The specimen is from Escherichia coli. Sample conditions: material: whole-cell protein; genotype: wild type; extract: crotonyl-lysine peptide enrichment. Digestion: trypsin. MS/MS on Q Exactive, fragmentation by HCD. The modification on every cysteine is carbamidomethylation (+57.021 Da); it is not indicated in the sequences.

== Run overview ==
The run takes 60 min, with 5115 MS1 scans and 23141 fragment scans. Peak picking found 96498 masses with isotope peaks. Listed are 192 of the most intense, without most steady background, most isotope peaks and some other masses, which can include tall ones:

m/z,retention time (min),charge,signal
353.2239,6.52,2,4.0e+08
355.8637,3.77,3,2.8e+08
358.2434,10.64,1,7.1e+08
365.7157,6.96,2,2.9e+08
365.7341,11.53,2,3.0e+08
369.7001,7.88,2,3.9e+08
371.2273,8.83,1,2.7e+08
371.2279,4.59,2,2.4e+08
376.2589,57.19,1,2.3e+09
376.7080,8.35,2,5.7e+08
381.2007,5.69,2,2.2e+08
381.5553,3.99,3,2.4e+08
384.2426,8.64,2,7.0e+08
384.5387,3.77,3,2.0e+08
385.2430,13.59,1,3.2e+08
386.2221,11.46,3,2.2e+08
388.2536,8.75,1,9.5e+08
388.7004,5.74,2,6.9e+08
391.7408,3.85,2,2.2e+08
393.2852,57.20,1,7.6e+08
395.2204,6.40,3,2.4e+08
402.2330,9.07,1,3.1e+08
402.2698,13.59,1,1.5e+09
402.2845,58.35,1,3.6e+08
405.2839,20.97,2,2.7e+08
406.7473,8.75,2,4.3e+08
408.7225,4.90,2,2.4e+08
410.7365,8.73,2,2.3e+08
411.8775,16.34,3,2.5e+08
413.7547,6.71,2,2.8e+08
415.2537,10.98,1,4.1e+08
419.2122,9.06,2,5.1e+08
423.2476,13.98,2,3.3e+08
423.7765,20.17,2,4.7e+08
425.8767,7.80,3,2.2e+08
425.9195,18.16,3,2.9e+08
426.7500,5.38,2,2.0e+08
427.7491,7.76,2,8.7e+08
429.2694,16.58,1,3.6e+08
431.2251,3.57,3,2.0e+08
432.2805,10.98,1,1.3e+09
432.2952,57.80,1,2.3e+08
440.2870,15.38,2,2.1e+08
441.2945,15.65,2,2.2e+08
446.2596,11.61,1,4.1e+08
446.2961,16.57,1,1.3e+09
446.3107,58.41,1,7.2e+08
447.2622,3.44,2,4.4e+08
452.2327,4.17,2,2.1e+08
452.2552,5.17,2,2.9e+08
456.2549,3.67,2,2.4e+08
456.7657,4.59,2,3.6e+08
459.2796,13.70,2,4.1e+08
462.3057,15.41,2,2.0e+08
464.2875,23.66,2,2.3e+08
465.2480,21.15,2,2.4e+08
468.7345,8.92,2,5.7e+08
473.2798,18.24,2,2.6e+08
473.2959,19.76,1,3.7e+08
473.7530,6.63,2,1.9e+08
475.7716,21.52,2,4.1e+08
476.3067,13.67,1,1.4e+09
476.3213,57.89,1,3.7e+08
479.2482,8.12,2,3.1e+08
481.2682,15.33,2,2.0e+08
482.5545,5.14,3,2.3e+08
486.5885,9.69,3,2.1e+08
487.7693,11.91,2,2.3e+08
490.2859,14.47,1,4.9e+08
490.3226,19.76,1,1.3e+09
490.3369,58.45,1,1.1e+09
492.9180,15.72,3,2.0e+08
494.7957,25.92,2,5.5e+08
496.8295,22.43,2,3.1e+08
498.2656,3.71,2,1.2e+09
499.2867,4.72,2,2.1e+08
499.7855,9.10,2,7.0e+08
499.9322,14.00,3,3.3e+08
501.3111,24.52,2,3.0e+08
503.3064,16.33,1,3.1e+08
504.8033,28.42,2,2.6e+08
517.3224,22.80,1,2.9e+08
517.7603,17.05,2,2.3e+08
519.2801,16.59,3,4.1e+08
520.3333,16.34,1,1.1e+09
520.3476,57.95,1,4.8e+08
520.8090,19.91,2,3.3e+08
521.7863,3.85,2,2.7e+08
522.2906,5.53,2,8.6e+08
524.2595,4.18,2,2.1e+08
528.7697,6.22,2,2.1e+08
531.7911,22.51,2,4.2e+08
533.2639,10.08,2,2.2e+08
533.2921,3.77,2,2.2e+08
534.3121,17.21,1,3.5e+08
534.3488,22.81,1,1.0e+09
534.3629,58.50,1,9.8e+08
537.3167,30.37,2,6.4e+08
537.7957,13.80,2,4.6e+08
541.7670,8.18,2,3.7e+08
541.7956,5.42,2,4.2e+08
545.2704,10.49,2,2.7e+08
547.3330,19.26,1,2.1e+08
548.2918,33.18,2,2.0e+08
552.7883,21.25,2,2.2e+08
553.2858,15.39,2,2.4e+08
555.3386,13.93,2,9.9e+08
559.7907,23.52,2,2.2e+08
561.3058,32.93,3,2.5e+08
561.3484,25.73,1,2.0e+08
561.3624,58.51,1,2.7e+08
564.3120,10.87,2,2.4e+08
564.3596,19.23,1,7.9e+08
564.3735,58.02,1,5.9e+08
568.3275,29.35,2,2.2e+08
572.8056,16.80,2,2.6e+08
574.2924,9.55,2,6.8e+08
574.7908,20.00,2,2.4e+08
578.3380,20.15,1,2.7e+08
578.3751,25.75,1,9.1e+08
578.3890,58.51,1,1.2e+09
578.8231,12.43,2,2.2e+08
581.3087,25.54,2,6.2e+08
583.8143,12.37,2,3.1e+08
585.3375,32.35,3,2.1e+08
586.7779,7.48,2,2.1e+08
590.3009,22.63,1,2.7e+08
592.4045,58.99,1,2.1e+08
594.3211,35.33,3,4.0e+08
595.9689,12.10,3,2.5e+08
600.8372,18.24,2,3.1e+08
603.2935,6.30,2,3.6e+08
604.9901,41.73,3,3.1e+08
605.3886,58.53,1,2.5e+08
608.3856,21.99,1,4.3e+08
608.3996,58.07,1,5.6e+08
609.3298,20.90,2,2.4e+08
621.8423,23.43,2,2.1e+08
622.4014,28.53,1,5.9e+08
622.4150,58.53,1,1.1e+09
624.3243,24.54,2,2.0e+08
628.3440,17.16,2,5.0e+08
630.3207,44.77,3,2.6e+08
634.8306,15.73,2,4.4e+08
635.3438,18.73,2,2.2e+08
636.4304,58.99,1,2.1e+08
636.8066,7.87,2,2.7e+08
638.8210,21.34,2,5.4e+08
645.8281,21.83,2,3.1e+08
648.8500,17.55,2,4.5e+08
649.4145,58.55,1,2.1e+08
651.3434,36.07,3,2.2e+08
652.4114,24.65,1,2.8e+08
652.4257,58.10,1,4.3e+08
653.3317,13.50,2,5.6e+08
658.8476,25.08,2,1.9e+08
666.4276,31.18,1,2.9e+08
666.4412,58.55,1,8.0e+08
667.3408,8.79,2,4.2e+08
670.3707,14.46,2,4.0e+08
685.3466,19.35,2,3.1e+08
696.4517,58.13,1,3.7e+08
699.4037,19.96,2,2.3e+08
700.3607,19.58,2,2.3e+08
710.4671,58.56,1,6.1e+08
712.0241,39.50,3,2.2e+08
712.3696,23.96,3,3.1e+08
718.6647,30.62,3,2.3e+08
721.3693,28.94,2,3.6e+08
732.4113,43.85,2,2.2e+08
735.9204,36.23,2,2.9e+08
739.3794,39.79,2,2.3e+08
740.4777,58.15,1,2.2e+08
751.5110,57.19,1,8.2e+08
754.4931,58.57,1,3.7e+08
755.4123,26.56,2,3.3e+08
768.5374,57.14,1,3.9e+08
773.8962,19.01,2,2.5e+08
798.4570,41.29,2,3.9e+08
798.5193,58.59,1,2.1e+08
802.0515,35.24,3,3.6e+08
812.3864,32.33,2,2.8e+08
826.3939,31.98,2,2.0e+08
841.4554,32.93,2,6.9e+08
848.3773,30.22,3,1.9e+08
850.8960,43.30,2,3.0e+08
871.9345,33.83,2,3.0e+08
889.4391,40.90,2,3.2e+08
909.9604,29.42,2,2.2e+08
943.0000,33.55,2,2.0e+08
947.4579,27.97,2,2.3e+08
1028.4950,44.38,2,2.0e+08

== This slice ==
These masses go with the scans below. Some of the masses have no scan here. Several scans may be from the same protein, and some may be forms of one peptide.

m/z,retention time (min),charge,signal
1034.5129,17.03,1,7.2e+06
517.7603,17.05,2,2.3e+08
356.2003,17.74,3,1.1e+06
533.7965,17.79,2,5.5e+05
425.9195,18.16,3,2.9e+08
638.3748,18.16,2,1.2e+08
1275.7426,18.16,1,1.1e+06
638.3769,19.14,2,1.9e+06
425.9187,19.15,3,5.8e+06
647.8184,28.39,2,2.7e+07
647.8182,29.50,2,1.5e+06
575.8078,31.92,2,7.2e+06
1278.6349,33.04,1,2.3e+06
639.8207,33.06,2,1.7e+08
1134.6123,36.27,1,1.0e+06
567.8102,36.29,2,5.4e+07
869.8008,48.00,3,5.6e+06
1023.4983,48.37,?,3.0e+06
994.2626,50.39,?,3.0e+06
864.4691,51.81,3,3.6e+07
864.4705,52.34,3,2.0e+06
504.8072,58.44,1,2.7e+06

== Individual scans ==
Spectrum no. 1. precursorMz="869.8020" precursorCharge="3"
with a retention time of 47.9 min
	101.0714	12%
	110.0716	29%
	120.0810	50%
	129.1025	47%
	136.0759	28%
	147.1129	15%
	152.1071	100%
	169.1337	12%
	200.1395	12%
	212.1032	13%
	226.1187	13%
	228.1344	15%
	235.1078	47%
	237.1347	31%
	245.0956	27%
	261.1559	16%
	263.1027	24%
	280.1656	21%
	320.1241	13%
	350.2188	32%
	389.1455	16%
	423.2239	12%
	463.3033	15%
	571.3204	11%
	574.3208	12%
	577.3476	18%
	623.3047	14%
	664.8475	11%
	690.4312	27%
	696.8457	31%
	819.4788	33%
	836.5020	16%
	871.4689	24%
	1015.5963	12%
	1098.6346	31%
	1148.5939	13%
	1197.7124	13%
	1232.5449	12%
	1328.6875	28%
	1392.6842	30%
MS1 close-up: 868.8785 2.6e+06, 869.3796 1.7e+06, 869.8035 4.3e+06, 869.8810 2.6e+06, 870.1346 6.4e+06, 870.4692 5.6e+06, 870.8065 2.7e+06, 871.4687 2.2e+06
Proposed peptide: VHIINLEK[+68.0262]TVPM[+15.9949]FNEALAELNK
Posterior probability: 99%
Other candidates: none close
From: Small ribosomal subunit protein uS2 (rpsB, P0A7V2)
Identified fragments: immonium H at 110.0716, immonium F at 120.0810, y1-H2O at 129.1025, y1 at 147.1129, int(IN-CO) at 200.1395, int(IN) at 228.1344, b2 at 237.1347, int(PM[+15.9949]) at 245.0956, y2 at 261.1559, b3 at 350.2188, b4 at 463.3033, y5 at 574.3208, b5 at 577.3476, y12-CH4SO++ at 664.8475, b6 at 690.4312, y12++ at 696.8457, b7 at 819.4788, b8 at 1015.5963, b9-H2O at 1098.6346, y10 at 1148.5939, y12-CH4SO at 1328.6875, y12 at 1392.6842

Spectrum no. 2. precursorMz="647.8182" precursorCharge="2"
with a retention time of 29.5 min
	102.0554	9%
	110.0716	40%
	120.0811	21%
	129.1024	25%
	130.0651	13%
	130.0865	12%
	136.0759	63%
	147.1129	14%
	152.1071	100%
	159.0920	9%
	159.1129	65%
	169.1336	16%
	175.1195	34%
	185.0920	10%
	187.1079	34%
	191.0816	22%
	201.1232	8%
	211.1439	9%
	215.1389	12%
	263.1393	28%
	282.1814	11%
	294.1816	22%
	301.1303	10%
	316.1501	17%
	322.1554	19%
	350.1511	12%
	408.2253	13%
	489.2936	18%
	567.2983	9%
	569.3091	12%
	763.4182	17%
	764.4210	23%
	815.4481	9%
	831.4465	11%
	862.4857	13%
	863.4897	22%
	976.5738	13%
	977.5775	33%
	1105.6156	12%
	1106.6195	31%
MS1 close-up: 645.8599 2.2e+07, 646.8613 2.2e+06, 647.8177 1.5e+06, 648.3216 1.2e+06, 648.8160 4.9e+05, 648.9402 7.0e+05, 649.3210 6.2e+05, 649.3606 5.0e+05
Proposed peptide: YWNPK[+68.0262]M[+15.9949]KPF
Posterior probability: 20%
Other candidates: YWNPKM[+15.9949]K[+68.0262]PF (20%)
Same sequence; the site is what is uncertain.
From: Small ribosomal subunit protein uS2 (rpsB, P0A7V2), if the peptide is right
Identified fragments (best match): immonium F at 120.0811, immonium Y at 136.0759, immonium W at 159.0920, y2 at 263.1393, a2 at 322.1554, b2 at 350.1511, y6 at 831.4465

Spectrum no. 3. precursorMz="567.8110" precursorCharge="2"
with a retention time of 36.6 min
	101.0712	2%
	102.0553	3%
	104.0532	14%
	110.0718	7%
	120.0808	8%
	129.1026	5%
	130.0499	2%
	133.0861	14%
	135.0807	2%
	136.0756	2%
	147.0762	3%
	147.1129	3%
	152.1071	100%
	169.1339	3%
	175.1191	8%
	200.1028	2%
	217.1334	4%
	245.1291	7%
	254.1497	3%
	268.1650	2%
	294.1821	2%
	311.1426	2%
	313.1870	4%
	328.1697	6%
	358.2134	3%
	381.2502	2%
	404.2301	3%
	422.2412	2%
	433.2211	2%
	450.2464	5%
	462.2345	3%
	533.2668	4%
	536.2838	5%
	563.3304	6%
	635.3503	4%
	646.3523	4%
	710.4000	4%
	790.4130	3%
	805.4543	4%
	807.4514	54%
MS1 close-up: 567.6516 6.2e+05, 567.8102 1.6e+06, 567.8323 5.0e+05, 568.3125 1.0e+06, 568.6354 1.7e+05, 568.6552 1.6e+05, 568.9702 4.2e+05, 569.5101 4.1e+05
Proposed peptide: MK[+68.0262]PFIFGAR
Posterior probability: 99%
Other candidates: none close
From: Small ribosomal subunit protein uS2 (rpsB, P0A7V2)
Identified fragments: immonium M at 104.0532, immonium F at 120.0808, y1 at 175.1191, b2-NH3 at 311.1426, b2 at 328.1697, int(PFI) at 358.2134, y7++ at 404.2301, y4-NH3 at 433.2211, y4 at 450.2464, y5 at 563.3304, y6 at 710.4000, y7 at 807.4514

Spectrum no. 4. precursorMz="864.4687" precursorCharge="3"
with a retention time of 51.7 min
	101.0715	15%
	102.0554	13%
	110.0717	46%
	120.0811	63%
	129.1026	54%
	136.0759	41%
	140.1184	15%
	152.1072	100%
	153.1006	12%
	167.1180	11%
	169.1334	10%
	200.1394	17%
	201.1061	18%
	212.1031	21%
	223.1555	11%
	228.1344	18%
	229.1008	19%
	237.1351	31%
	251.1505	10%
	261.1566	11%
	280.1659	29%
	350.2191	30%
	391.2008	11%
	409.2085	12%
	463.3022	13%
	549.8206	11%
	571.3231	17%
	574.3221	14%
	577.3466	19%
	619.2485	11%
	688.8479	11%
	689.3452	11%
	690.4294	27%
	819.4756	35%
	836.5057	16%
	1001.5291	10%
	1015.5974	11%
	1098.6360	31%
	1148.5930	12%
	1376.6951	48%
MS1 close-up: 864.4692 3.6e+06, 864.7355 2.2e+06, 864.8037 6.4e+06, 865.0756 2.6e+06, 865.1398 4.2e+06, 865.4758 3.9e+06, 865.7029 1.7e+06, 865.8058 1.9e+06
Against scan 1, this peptide measures about 16.00 Da lighter. Recurring here: scan 1's b4, b5, b6, b7, b8, y2, y5 and y10. Shifted by that mass, divided by the ion's charge: scan 1's y12 to 1376.6951, y12++ to 688.8479.
Proposed peptide: VHIINLEK[+68.0262]TVPMFNEALAELNK
Posterior probability: 99%
Other candidates: none close
From: Small ribosomal subunit protein uS2 (rpsB, P0A7V2)
Identified fragments: immonium E at 102.0554, immonium H at 110.0717, immonium F at 120.0811, y1-H2O at 129.1026, int(IN-CO) at 200.1394, int(PM-CO) at 201.1061, int(HI-CO) at 223.1555, int(IN) at 228.1344, int(PM) at 229.1008, b2 at 237.1351, int(HI) at 251.1505, y2 at 261.1566, b3 at 350.2191, b4 at 463.3022, b9-H2O++ at 549.8206, y5 at 574.3221, b5 at 577.3466, y12++ at 688.8479, y12++ 13C at 689.3452, b6 at 690.4294, b7 at 819.4756, y9 at 1001.5291, b8 at 1015.5974, b9-H2O at 1098.6360, y10 at 1148.5930, y12 at 1376.6951

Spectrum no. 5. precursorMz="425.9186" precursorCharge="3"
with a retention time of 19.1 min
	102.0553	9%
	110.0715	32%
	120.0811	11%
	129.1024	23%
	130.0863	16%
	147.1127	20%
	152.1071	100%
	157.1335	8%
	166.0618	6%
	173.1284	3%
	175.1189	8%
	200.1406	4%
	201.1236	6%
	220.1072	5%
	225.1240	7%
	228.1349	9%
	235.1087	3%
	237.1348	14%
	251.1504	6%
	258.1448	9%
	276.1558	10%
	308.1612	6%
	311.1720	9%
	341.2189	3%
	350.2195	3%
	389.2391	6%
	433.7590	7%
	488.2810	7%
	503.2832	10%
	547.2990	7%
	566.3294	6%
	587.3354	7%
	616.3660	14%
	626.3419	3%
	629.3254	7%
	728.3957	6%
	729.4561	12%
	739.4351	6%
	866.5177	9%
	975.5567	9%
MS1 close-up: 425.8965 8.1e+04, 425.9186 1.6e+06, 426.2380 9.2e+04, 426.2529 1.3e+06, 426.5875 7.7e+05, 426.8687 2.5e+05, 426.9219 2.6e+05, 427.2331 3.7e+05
Proposed peptide: NK[+68.0262]VHIINLEK
Posterior probability: 99%
Other candidates: none close
From: Small ribosomal subunit protein uS2 (rpsB, P0A7V2)
Identified fragments: immonium E at 102.0553, immonium H at 110.0715, y1-H2O at 129.1024, y1-NH3 at 130.0863, y1 at 147.1127, y2-H2O at 258.1448, y2 at 276.1558, b2 at 311.1720, int(IIN) at 341.2189, int(VHI) at 350.2195, y3 at 389.2391, y7++ at 433.7590, y4 at 503.2832, b4 at 547.2990, y5 at 616.3660, y6 at 729.4561, y7 at 866.5177

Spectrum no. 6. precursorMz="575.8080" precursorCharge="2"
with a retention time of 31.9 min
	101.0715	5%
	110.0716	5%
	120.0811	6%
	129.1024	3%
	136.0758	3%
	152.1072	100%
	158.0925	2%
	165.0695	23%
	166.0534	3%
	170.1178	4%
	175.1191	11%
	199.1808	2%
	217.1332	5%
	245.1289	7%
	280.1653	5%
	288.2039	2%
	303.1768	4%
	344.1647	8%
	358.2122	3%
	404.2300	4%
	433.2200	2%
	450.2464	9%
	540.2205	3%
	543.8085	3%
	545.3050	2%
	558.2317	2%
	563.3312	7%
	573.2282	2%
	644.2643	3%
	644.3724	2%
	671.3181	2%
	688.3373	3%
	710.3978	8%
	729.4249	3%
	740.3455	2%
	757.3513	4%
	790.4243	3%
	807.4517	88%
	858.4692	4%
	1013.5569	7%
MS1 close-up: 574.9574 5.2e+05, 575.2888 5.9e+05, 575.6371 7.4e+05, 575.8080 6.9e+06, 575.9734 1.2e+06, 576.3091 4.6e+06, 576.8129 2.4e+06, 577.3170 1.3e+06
Against scan 3, this peptide measures about 15.99 Da heavier. Shared peaks include that scan's y1, y4, y5, y6, y7 and y7++. Shifted by that mass: scan 3's b2 to 344.1647.
Proposed peptide: M[+15.9949]K[+68.0262]PFIFGAR
Posterior probability: 99%
Other candidates: none close
From: Small ribosomal subunit protein uS2 (rpsB, P0A7V2)
Identified fragments: immonium F at 120.0811, y1-NH3 at 158.0925, y1 at 175.1191, int(PF-CO) at 217.1332, int(PF) at 245.1289, b2-CH4SO at 280.1653, y3 at 303.1768, b2 at 344.1647, int(PFI) at 358.2122, y7++ at 404.2300, y4-NH3 at 433.2200, y4 at 450.2464, p-CH4SO++ at 543.8085, y5 at 563.3312, y6 at 710.3978, y7-NH3 at 790.4243, y7 at 807.4517

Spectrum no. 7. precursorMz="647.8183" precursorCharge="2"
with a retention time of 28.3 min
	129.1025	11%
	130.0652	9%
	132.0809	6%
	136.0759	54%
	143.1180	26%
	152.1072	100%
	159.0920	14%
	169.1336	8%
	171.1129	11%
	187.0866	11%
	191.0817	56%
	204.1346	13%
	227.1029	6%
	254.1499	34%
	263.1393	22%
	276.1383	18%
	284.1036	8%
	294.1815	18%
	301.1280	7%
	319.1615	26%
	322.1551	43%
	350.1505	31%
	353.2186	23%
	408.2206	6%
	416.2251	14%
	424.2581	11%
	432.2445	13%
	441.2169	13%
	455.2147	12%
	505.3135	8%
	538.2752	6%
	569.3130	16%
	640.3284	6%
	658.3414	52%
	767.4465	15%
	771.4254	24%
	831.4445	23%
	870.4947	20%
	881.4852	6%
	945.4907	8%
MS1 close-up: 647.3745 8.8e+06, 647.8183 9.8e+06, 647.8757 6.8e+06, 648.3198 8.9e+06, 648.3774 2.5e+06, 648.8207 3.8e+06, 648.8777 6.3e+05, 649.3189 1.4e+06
Proposed peptide: YWNPK[+68.0262]M[+15.9949]KPF
Posterior probability: 85%
Other candidates: none close
From: Small ribosomal subunit protein uS2 (rpsB, P0A7V2)
Identified fragments: immonium Y at 136.0759, immonium W at 159.0920, y2 at 263.1393, a2 at 322.1551, b2 at 350.1505, y6++ at 416.2251, int(PK[+68.0262]M[+15.9949]) at 441.2169, y4 at 538.2752, int(PK[+68.0262]M[+15.9949]K) at 569.3130, y6-CH4SO at 767.4465, y6 at 831.4445, y7-CH4SO at 881.4852, y7 at 945.4907

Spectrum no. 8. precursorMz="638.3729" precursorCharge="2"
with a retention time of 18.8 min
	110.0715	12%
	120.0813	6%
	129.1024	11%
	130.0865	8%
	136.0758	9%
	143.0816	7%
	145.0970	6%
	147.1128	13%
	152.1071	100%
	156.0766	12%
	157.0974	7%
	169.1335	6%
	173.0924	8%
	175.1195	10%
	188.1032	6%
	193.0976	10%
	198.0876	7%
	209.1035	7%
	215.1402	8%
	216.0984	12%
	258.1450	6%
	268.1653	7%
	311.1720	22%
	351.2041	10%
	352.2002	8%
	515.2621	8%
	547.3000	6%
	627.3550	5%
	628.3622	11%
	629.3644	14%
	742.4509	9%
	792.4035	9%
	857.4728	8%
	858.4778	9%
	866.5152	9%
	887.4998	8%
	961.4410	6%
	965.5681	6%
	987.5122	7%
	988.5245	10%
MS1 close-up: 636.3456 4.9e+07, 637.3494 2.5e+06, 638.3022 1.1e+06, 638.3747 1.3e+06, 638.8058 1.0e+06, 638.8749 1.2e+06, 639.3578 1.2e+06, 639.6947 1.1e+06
The same neutral mass as scan 5, in a different charge state and at about the same time. The peaks in common include that scan's b2, b4, y1 and y7.
Proposed peptide: NK[+68.0262]VHIINLEK
Posterior probability: 99%
Other candidates: none close
From: Small ribosomal subunit protein uS2 (rpsB, P0A7V2)
Identified fragments: immonium H at 110.0715, y1-H2O at 129.1024, y1-NH3 at 130.0865, y1 at 147.1128, y2-H2O at 258.1450, b2 at 311.1720, b4 at 547.3000, p-H2O++ at 629.3644, y7 at 866.5152, b7 at 887.4998, y8 at 965.5681

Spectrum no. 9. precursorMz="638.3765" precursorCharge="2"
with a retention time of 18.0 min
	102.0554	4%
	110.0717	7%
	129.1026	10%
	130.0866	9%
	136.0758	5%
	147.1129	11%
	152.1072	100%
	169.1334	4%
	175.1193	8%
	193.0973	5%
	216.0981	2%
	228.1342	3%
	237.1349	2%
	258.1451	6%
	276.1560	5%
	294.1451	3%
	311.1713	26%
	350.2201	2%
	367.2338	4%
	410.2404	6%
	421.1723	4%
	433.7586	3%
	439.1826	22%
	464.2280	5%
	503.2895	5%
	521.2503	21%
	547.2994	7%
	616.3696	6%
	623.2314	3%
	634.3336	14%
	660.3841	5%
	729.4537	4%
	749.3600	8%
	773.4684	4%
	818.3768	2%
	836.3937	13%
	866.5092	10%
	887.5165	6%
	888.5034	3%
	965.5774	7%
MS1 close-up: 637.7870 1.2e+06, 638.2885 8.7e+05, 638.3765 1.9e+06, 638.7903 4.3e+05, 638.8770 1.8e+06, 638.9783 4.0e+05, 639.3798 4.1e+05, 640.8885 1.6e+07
Same neutral mass as scan 5, in a different charge state. The peaks in common include scan 5's b2, b4, y1, y2, y5, y6, y7 and y7++.
Proposed peptide: NK[+68.0262]VHIINLEK
Posterior probability: 99%
Other candidates: none close
From: Small ribosomal subunit protein uS2 (rpsB, P0A7V2)
Identified fragments: immonium E at 102.0554, immonium H at 110.0717, y1-H2O at 129.1026, y1-NH3 at 130.0866, y1 at 147.1129, y2-H2O at 258.1451, y2 at 276.1560, b2-NH3 at 294.1451, b2 at 311.1713, int(VHI) at 350.2201, b3 at 410.2404, y7++ at 433.7586, b4 at 547.2994, y5 at 616.3696, b5 at 660.3841, y6 at 729.4537, b6 at 773.4684, y7 at 866.5092, b7 at 887.5165, y8 at 965.5774

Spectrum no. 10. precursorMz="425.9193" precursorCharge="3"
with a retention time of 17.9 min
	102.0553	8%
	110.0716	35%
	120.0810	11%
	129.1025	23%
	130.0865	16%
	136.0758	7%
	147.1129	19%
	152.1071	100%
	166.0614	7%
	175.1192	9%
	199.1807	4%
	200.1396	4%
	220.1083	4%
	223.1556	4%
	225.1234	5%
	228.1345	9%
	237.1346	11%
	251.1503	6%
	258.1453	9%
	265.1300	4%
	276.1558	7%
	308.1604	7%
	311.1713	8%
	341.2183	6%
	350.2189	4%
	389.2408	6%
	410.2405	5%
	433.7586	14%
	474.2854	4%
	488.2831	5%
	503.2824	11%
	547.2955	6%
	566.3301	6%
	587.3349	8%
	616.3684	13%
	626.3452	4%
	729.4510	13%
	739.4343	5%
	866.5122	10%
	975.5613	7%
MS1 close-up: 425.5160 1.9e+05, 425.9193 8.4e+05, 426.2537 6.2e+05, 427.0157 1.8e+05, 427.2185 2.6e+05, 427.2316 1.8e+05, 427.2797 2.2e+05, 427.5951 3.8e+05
The same precursor as scan 5. The peaks in common include scan 5's y1, y2, y3, y4, y5, y6, y7 and y7++.
Proposed peptide: NK[+68.0262]VHIINLEK
Posterior probability: 99%
Other candidates: none close
From: Small ribosomal subunit protein uS2 (rpsB, P0A7V2)
Identified fragments: immonium E at 102.0553, immonium H at 110.0716, y1-H2O at 129.1025, y1-NH3 at 130.0865, y1 at 147.1129, y2-H2O at 258.1453, y2 at 276.1558, b2 at 311.1713, int(IIN) at 341.2183, int(VHI) at 350.2189, y3 at 389.2408, b3 at 410.2405, y7++ at 433.7586, y8-H2O++ at 474.2854, y4 at 503.2824, b4 at 547.2955, y5 at 616.3684, y6 at 729.4510, y7 at 866.5122

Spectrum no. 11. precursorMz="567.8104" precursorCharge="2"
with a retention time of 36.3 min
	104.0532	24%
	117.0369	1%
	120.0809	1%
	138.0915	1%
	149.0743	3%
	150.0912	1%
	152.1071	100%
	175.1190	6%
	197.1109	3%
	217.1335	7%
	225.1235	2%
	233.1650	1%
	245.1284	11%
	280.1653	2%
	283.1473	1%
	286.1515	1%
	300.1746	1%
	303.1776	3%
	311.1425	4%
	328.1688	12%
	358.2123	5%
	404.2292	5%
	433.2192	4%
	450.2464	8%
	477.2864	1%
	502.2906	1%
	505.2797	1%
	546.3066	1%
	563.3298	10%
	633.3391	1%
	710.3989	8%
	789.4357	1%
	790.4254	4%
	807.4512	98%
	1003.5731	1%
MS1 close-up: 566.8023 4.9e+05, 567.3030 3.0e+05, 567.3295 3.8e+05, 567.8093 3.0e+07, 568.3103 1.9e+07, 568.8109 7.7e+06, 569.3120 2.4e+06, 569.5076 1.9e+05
The same precursor as scan 3 and at about the same time. The peaks in common include that scan's b2, y1, y4, y5, y6, y7 and y7++.
Proposed peptide: MK[+68.0262]PFIFGAR
Posterior probability: 99%
Other candidates: none close
From: Small ribosomal subunit protein uS2 (rpsB, P0A7V2)
Identified fragments: immonium M at 104.0532, immonium F at 120.0809, y1 at 175.1190, int(PF-CO) at 217.1335, int(PF) at 245.1284, y3-NH3 at 286.1515, a2 at 300.1746, y3 at 303.1776, b2-NH3 at 311.1425, b2 at 328.1688, int(PFI) at 358.2123, y7++ at 404.2292, y4-NH3 at 433.2192, y4 at 450.2464, y8++ at 502.2906, int(PFIF) at 505.2797, y5-NH3 at 546.3066, y5 at 563.3298, int(PFIFGA) at 633.3391, y6 at 710.3989, y7-NH3 at 790.4254, y7 at 807.4512, y8 at 1003.5731

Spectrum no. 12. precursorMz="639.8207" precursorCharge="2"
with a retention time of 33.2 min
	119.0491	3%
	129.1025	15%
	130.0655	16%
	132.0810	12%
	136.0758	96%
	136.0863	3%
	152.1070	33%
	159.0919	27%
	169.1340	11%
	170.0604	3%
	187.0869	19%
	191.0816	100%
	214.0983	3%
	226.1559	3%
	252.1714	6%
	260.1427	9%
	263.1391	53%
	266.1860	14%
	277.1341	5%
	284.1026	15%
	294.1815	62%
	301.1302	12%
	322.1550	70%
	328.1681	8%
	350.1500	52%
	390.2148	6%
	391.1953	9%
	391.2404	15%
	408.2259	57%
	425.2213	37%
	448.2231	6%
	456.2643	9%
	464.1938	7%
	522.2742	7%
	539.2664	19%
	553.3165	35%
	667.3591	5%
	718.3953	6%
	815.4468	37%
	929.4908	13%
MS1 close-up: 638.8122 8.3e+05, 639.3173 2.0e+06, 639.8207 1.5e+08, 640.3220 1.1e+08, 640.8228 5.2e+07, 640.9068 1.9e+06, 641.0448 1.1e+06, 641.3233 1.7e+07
Relative to scan 7, the neutral mass is about 16.00 Da lighter. Shared peaks include scan 7's b2 and y2. Shifted by that mass, divided by the ion's charge: scan 7's y4 to 522.2742, y6 to 815.4468, y6++ to 408.2259, y7 to 929.4908.
Proposed peptide: YWNPK[+68.0262]MKPF
Posterior probability: 90%
Other candidates: none close
From: Small ribosomal subunit protein uS2 (rpsB, P0A7V2)
Identified fragments: immonium Y at 136.0758, immonium W at 159.0919, int(KP) at 226.1559, int(MK) at 260.1427, y2 at 263.1391, int(PK[+68.0262]-CO) at 266.1860, int(PK[+68.0262]) at 294.1815, int(WN) at 301.1302, a2 at 322.1550, int(K[+68.0262]M) at 328.1681, b2 at 350.1500, y6++ at 408.2259, int(PK[+68.0262]M) at 425.2213, int(K[+68.0262]MK) at 456.2643, b3 at 464.1938, y4 at 522.2742, int(NPK[+68.0262]M) at 539.2664, int(PK[+68.0262]MK) at 553.3165, y5 at 718.3953, y6 at 815.4468, y7 at 929.4908

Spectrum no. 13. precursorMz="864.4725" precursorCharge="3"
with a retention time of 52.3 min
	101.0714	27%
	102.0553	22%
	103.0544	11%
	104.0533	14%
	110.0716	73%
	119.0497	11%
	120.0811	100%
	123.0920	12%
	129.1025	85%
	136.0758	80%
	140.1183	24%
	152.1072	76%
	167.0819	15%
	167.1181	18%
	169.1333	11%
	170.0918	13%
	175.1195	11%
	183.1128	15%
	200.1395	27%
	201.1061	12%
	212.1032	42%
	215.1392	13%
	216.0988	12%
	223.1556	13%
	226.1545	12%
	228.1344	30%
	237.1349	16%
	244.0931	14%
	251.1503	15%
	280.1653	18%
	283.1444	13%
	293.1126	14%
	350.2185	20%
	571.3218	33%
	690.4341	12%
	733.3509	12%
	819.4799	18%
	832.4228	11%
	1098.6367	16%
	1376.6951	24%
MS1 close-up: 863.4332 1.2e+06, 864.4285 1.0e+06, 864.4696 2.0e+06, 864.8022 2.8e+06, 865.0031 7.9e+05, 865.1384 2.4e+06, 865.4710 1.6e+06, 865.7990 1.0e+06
Same precursor as scan 4. The peaks in common include scan 4's b2, b3, b6, b7 and y12.
Proposed peptide: VHIINLEK[+68.0262]TVPMFNEALAELNK
Posterior probability: 55%
Other candidates: VHIINLEKTVPMFNEALAELNK[+68.0262] (5%)
Same sequence; the site is what is uncertain.
From: Small ribosomal subunit protein uS2 (rpsB, P0A7V2), if the peptide is right
Identified fragments (best match): immonium E at 102.0553, immonium M at 104.0533, immonium H at 110.0716, immonium F at 120.0811, y1-H2O at 129.1025, b2 at 237.1349, b3 at 350.2185, b6 at 690.4341, b7 at 819.4799, b9-H2O at 1098.6367, y12 at 1376.6951

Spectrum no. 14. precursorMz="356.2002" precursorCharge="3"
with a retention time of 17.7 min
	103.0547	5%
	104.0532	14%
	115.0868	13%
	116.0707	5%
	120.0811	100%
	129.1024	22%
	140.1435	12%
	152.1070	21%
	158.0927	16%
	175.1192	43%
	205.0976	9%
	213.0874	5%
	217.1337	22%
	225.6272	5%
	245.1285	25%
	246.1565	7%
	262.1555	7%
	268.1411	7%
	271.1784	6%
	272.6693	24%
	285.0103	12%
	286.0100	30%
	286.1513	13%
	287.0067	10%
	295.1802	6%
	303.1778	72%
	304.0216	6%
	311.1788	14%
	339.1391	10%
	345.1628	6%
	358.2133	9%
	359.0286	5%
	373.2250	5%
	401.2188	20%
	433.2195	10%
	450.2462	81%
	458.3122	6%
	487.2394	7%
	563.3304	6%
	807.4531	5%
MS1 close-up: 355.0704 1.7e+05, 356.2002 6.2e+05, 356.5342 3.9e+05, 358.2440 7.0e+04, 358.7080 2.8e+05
Relative to scan 11, this peptide measures about 68.03 Da lighter. The peaks in common include scan 11's y1, y3, y4, y5 and y7.
Proposed peptide: MKPFIFGAR
Posterior probability: 98%
Other candidates: none close
From: Small ribosomal subunit protein uS2 (rpsB, P0A7V2)
Identified fragments: immonium M at 104.0532, immonium F at 120.0811, y1-NH3 at 158.0927, y1 at 175.1192, int(FG) at 205.0976, int(PF-CO) at 217.1337, y4++ at 225.6272, int(PF) at 245.1285, y2 at 246.1565, y3-NH3 at 286.1513, y3 at 303.1778, int(PFI) at 358.2133, int(KPF) at 373.2250, y4-NH3 at 433.2195, y4 at 450.2462, b4-NH3 at 487.2394, y5 at 563.3304, y7 at 807.4531

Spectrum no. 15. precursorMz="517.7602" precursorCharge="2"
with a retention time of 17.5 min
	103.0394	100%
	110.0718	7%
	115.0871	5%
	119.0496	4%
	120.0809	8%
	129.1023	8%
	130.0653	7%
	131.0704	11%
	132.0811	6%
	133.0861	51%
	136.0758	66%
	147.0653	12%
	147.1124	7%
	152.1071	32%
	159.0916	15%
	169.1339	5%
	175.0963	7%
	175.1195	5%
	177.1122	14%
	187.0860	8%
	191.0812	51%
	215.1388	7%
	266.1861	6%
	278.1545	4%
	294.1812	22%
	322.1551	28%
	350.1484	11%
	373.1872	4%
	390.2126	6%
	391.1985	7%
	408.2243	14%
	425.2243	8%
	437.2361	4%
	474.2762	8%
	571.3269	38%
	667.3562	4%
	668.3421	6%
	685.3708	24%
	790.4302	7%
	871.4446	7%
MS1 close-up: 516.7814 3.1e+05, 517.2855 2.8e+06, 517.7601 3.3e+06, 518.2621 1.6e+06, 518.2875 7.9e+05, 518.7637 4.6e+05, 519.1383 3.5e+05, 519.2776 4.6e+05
Compared with scan 12, this peptide measures about 244.12 Da lighter. The peaks in common include scan 12's b2. Moved by the same mass: scan 12's y4 to 278.1545 (y2 here), y5 to 474.2762 (y3 here), y6 to 571.3269 (y4 here), y7 to 685.3708 (y5 here).
Proposed peptide: YWNPK[+68.0262]MK
Posterior probability: 90%
Other candidates: none close
From: Small ribosomal subunit protein uS2 (rpsB, P0A7V2)
Identified fragments: y1-H2O at 129.1023, immonium Y at 136.0758, y1 at 147.1124, immonium W at 159.0916, y2 at 278.1545, a2 at 322.1551, b2 at 350.1484, int(NPK[+68.0262]) at 408.2243, int(PK[+68.0262]M) at 425.2243, y3 at 474.2762, y4 at 571.3269, y5-NH3 at 668.3421, y5 at 685.3708, y6 at 871.4446

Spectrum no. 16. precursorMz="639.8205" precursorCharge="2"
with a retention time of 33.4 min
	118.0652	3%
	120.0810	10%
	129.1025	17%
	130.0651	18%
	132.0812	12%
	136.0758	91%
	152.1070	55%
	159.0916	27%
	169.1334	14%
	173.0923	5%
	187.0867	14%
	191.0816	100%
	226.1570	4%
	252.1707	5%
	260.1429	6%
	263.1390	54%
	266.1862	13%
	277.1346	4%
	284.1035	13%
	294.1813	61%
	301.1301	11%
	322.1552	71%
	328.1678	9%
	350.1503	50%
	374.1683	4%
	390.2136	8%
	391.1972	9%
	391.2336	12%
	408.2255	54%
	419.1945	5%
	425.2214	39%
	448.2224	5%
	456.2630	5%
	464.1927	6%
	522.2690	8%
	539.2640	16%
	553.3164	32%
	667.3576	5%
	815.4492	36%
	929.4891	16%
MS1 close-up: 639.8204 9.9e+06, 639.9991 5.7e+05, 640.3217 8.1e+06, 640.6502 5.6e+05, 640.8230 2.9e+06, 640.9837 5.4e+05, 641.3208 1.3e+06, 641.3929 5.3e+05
Same precursor as scan 12 and at about the same time. The peaks in common include scan 12's b2, b3, y2, y4, y6, y6++ and y7.
Proposed peptide: YWNPK[+68.0262]MKPF
Posterior probability: 90%
Other candidates: none close
From: Small ribosomal subunit protein uS2 (rpsB, P0A7V2)
Identified fragments: immonium F at 120.0810, immonium Y at 136.0758, immonium W at 159.0916, int(KP) at 226.1570, int(MK) at 260.1429, y2 at 263.1390, int(PK[+68.0262]-CO) at 266.1862, int(PK[+68.0262]) at 294.1813, int(WN) at 301.1301, a2 at 322.1552, int(K[+68.0262]M) at 328.1678, b2 at 350.1503, y3 at 391.2336, y6++ at 408.2255, int(PK[+68.0262]M) at 425.2214, int(K[+68.0262]MK) at 456.2630, b3 at 464.1927, y4 at 522.2690, int(NPK[+68.0262]M) at 539.2640, int(PK[+68.0262]MK) at 553.3164, y6 at 815.4492, y7 at 929.4891

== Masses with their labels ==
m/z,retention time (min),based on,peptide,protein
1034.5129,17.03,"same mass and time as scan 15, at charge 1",YWNPK[+68.0262]MK,rpsB
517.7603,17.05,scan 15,YWNPK[+68.0262]MK,rpsB
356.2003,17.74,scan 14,MKPFIFGAR,rpsB
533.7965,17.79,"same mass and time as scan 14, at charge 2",MKPFIFGAR,rpsB
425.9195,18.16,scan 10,NK[+68.0262]VHIINLEK,rpsB
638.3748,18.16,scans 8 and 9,NK[+68.0262]VHIINLEK,rpsB
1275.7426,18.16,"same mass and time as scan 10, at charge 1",NK[+68.0262]VHIINLEK,rpsB
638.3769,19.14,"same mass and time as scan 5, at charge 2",NK[+68.0262]VHIINLEK,rpsB
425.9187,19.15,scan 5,NK[+68.0262]VHIINLEK,rpsB
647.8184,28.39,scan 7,YWNPK[+68.0262]M[+15.9949]KPF,rpsB
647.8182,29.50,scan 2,YWNPK[+68.0262]M[+15.9949]KPF (only a guess),"rpsB, if the peptide is right"
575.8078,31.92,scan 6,M[+15.9949]K[+68.0262]PFIFGAR,rpsB
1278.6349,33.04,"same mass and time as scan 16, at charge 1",YWNPK[+68.0262]MKPF,rpsB
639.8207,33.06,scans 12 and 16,YWNPK[+68.0262]MKPF,rpsB
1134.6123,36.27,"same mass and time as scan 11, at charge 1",MK[+68.0262]PFIFGAR,rpsB
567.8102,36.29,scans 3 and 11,MK[+68.0262]PFIFGAR,rpsB
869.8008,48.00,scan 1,VHIINLEK[+68.0262]TVPM[+15.9949]FNEALAELNK,rpsB
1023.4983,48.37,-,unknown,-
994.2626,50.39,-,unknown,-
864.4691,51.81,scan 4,VHIINLEK[+68.0262]TVPMFNEALAELNK,rpsB
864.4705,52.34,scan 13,VHIINLEK[+68.0262]TVPMFNEALAELNK (uncertain),"rpsB, if the peptide is right"
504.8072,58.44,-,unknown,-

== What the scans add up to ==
- Scans 1, 3, 4, 5, 6, 7, 8, 9, 10, 11, 12, 14, 15 and 16: 5 peptides of Small ribosomal subunit protein uS2 (rpsB, P0A7V2). These scans cover residues 22-59 of its 241 residues. Scans 2 and 13 may belong here too.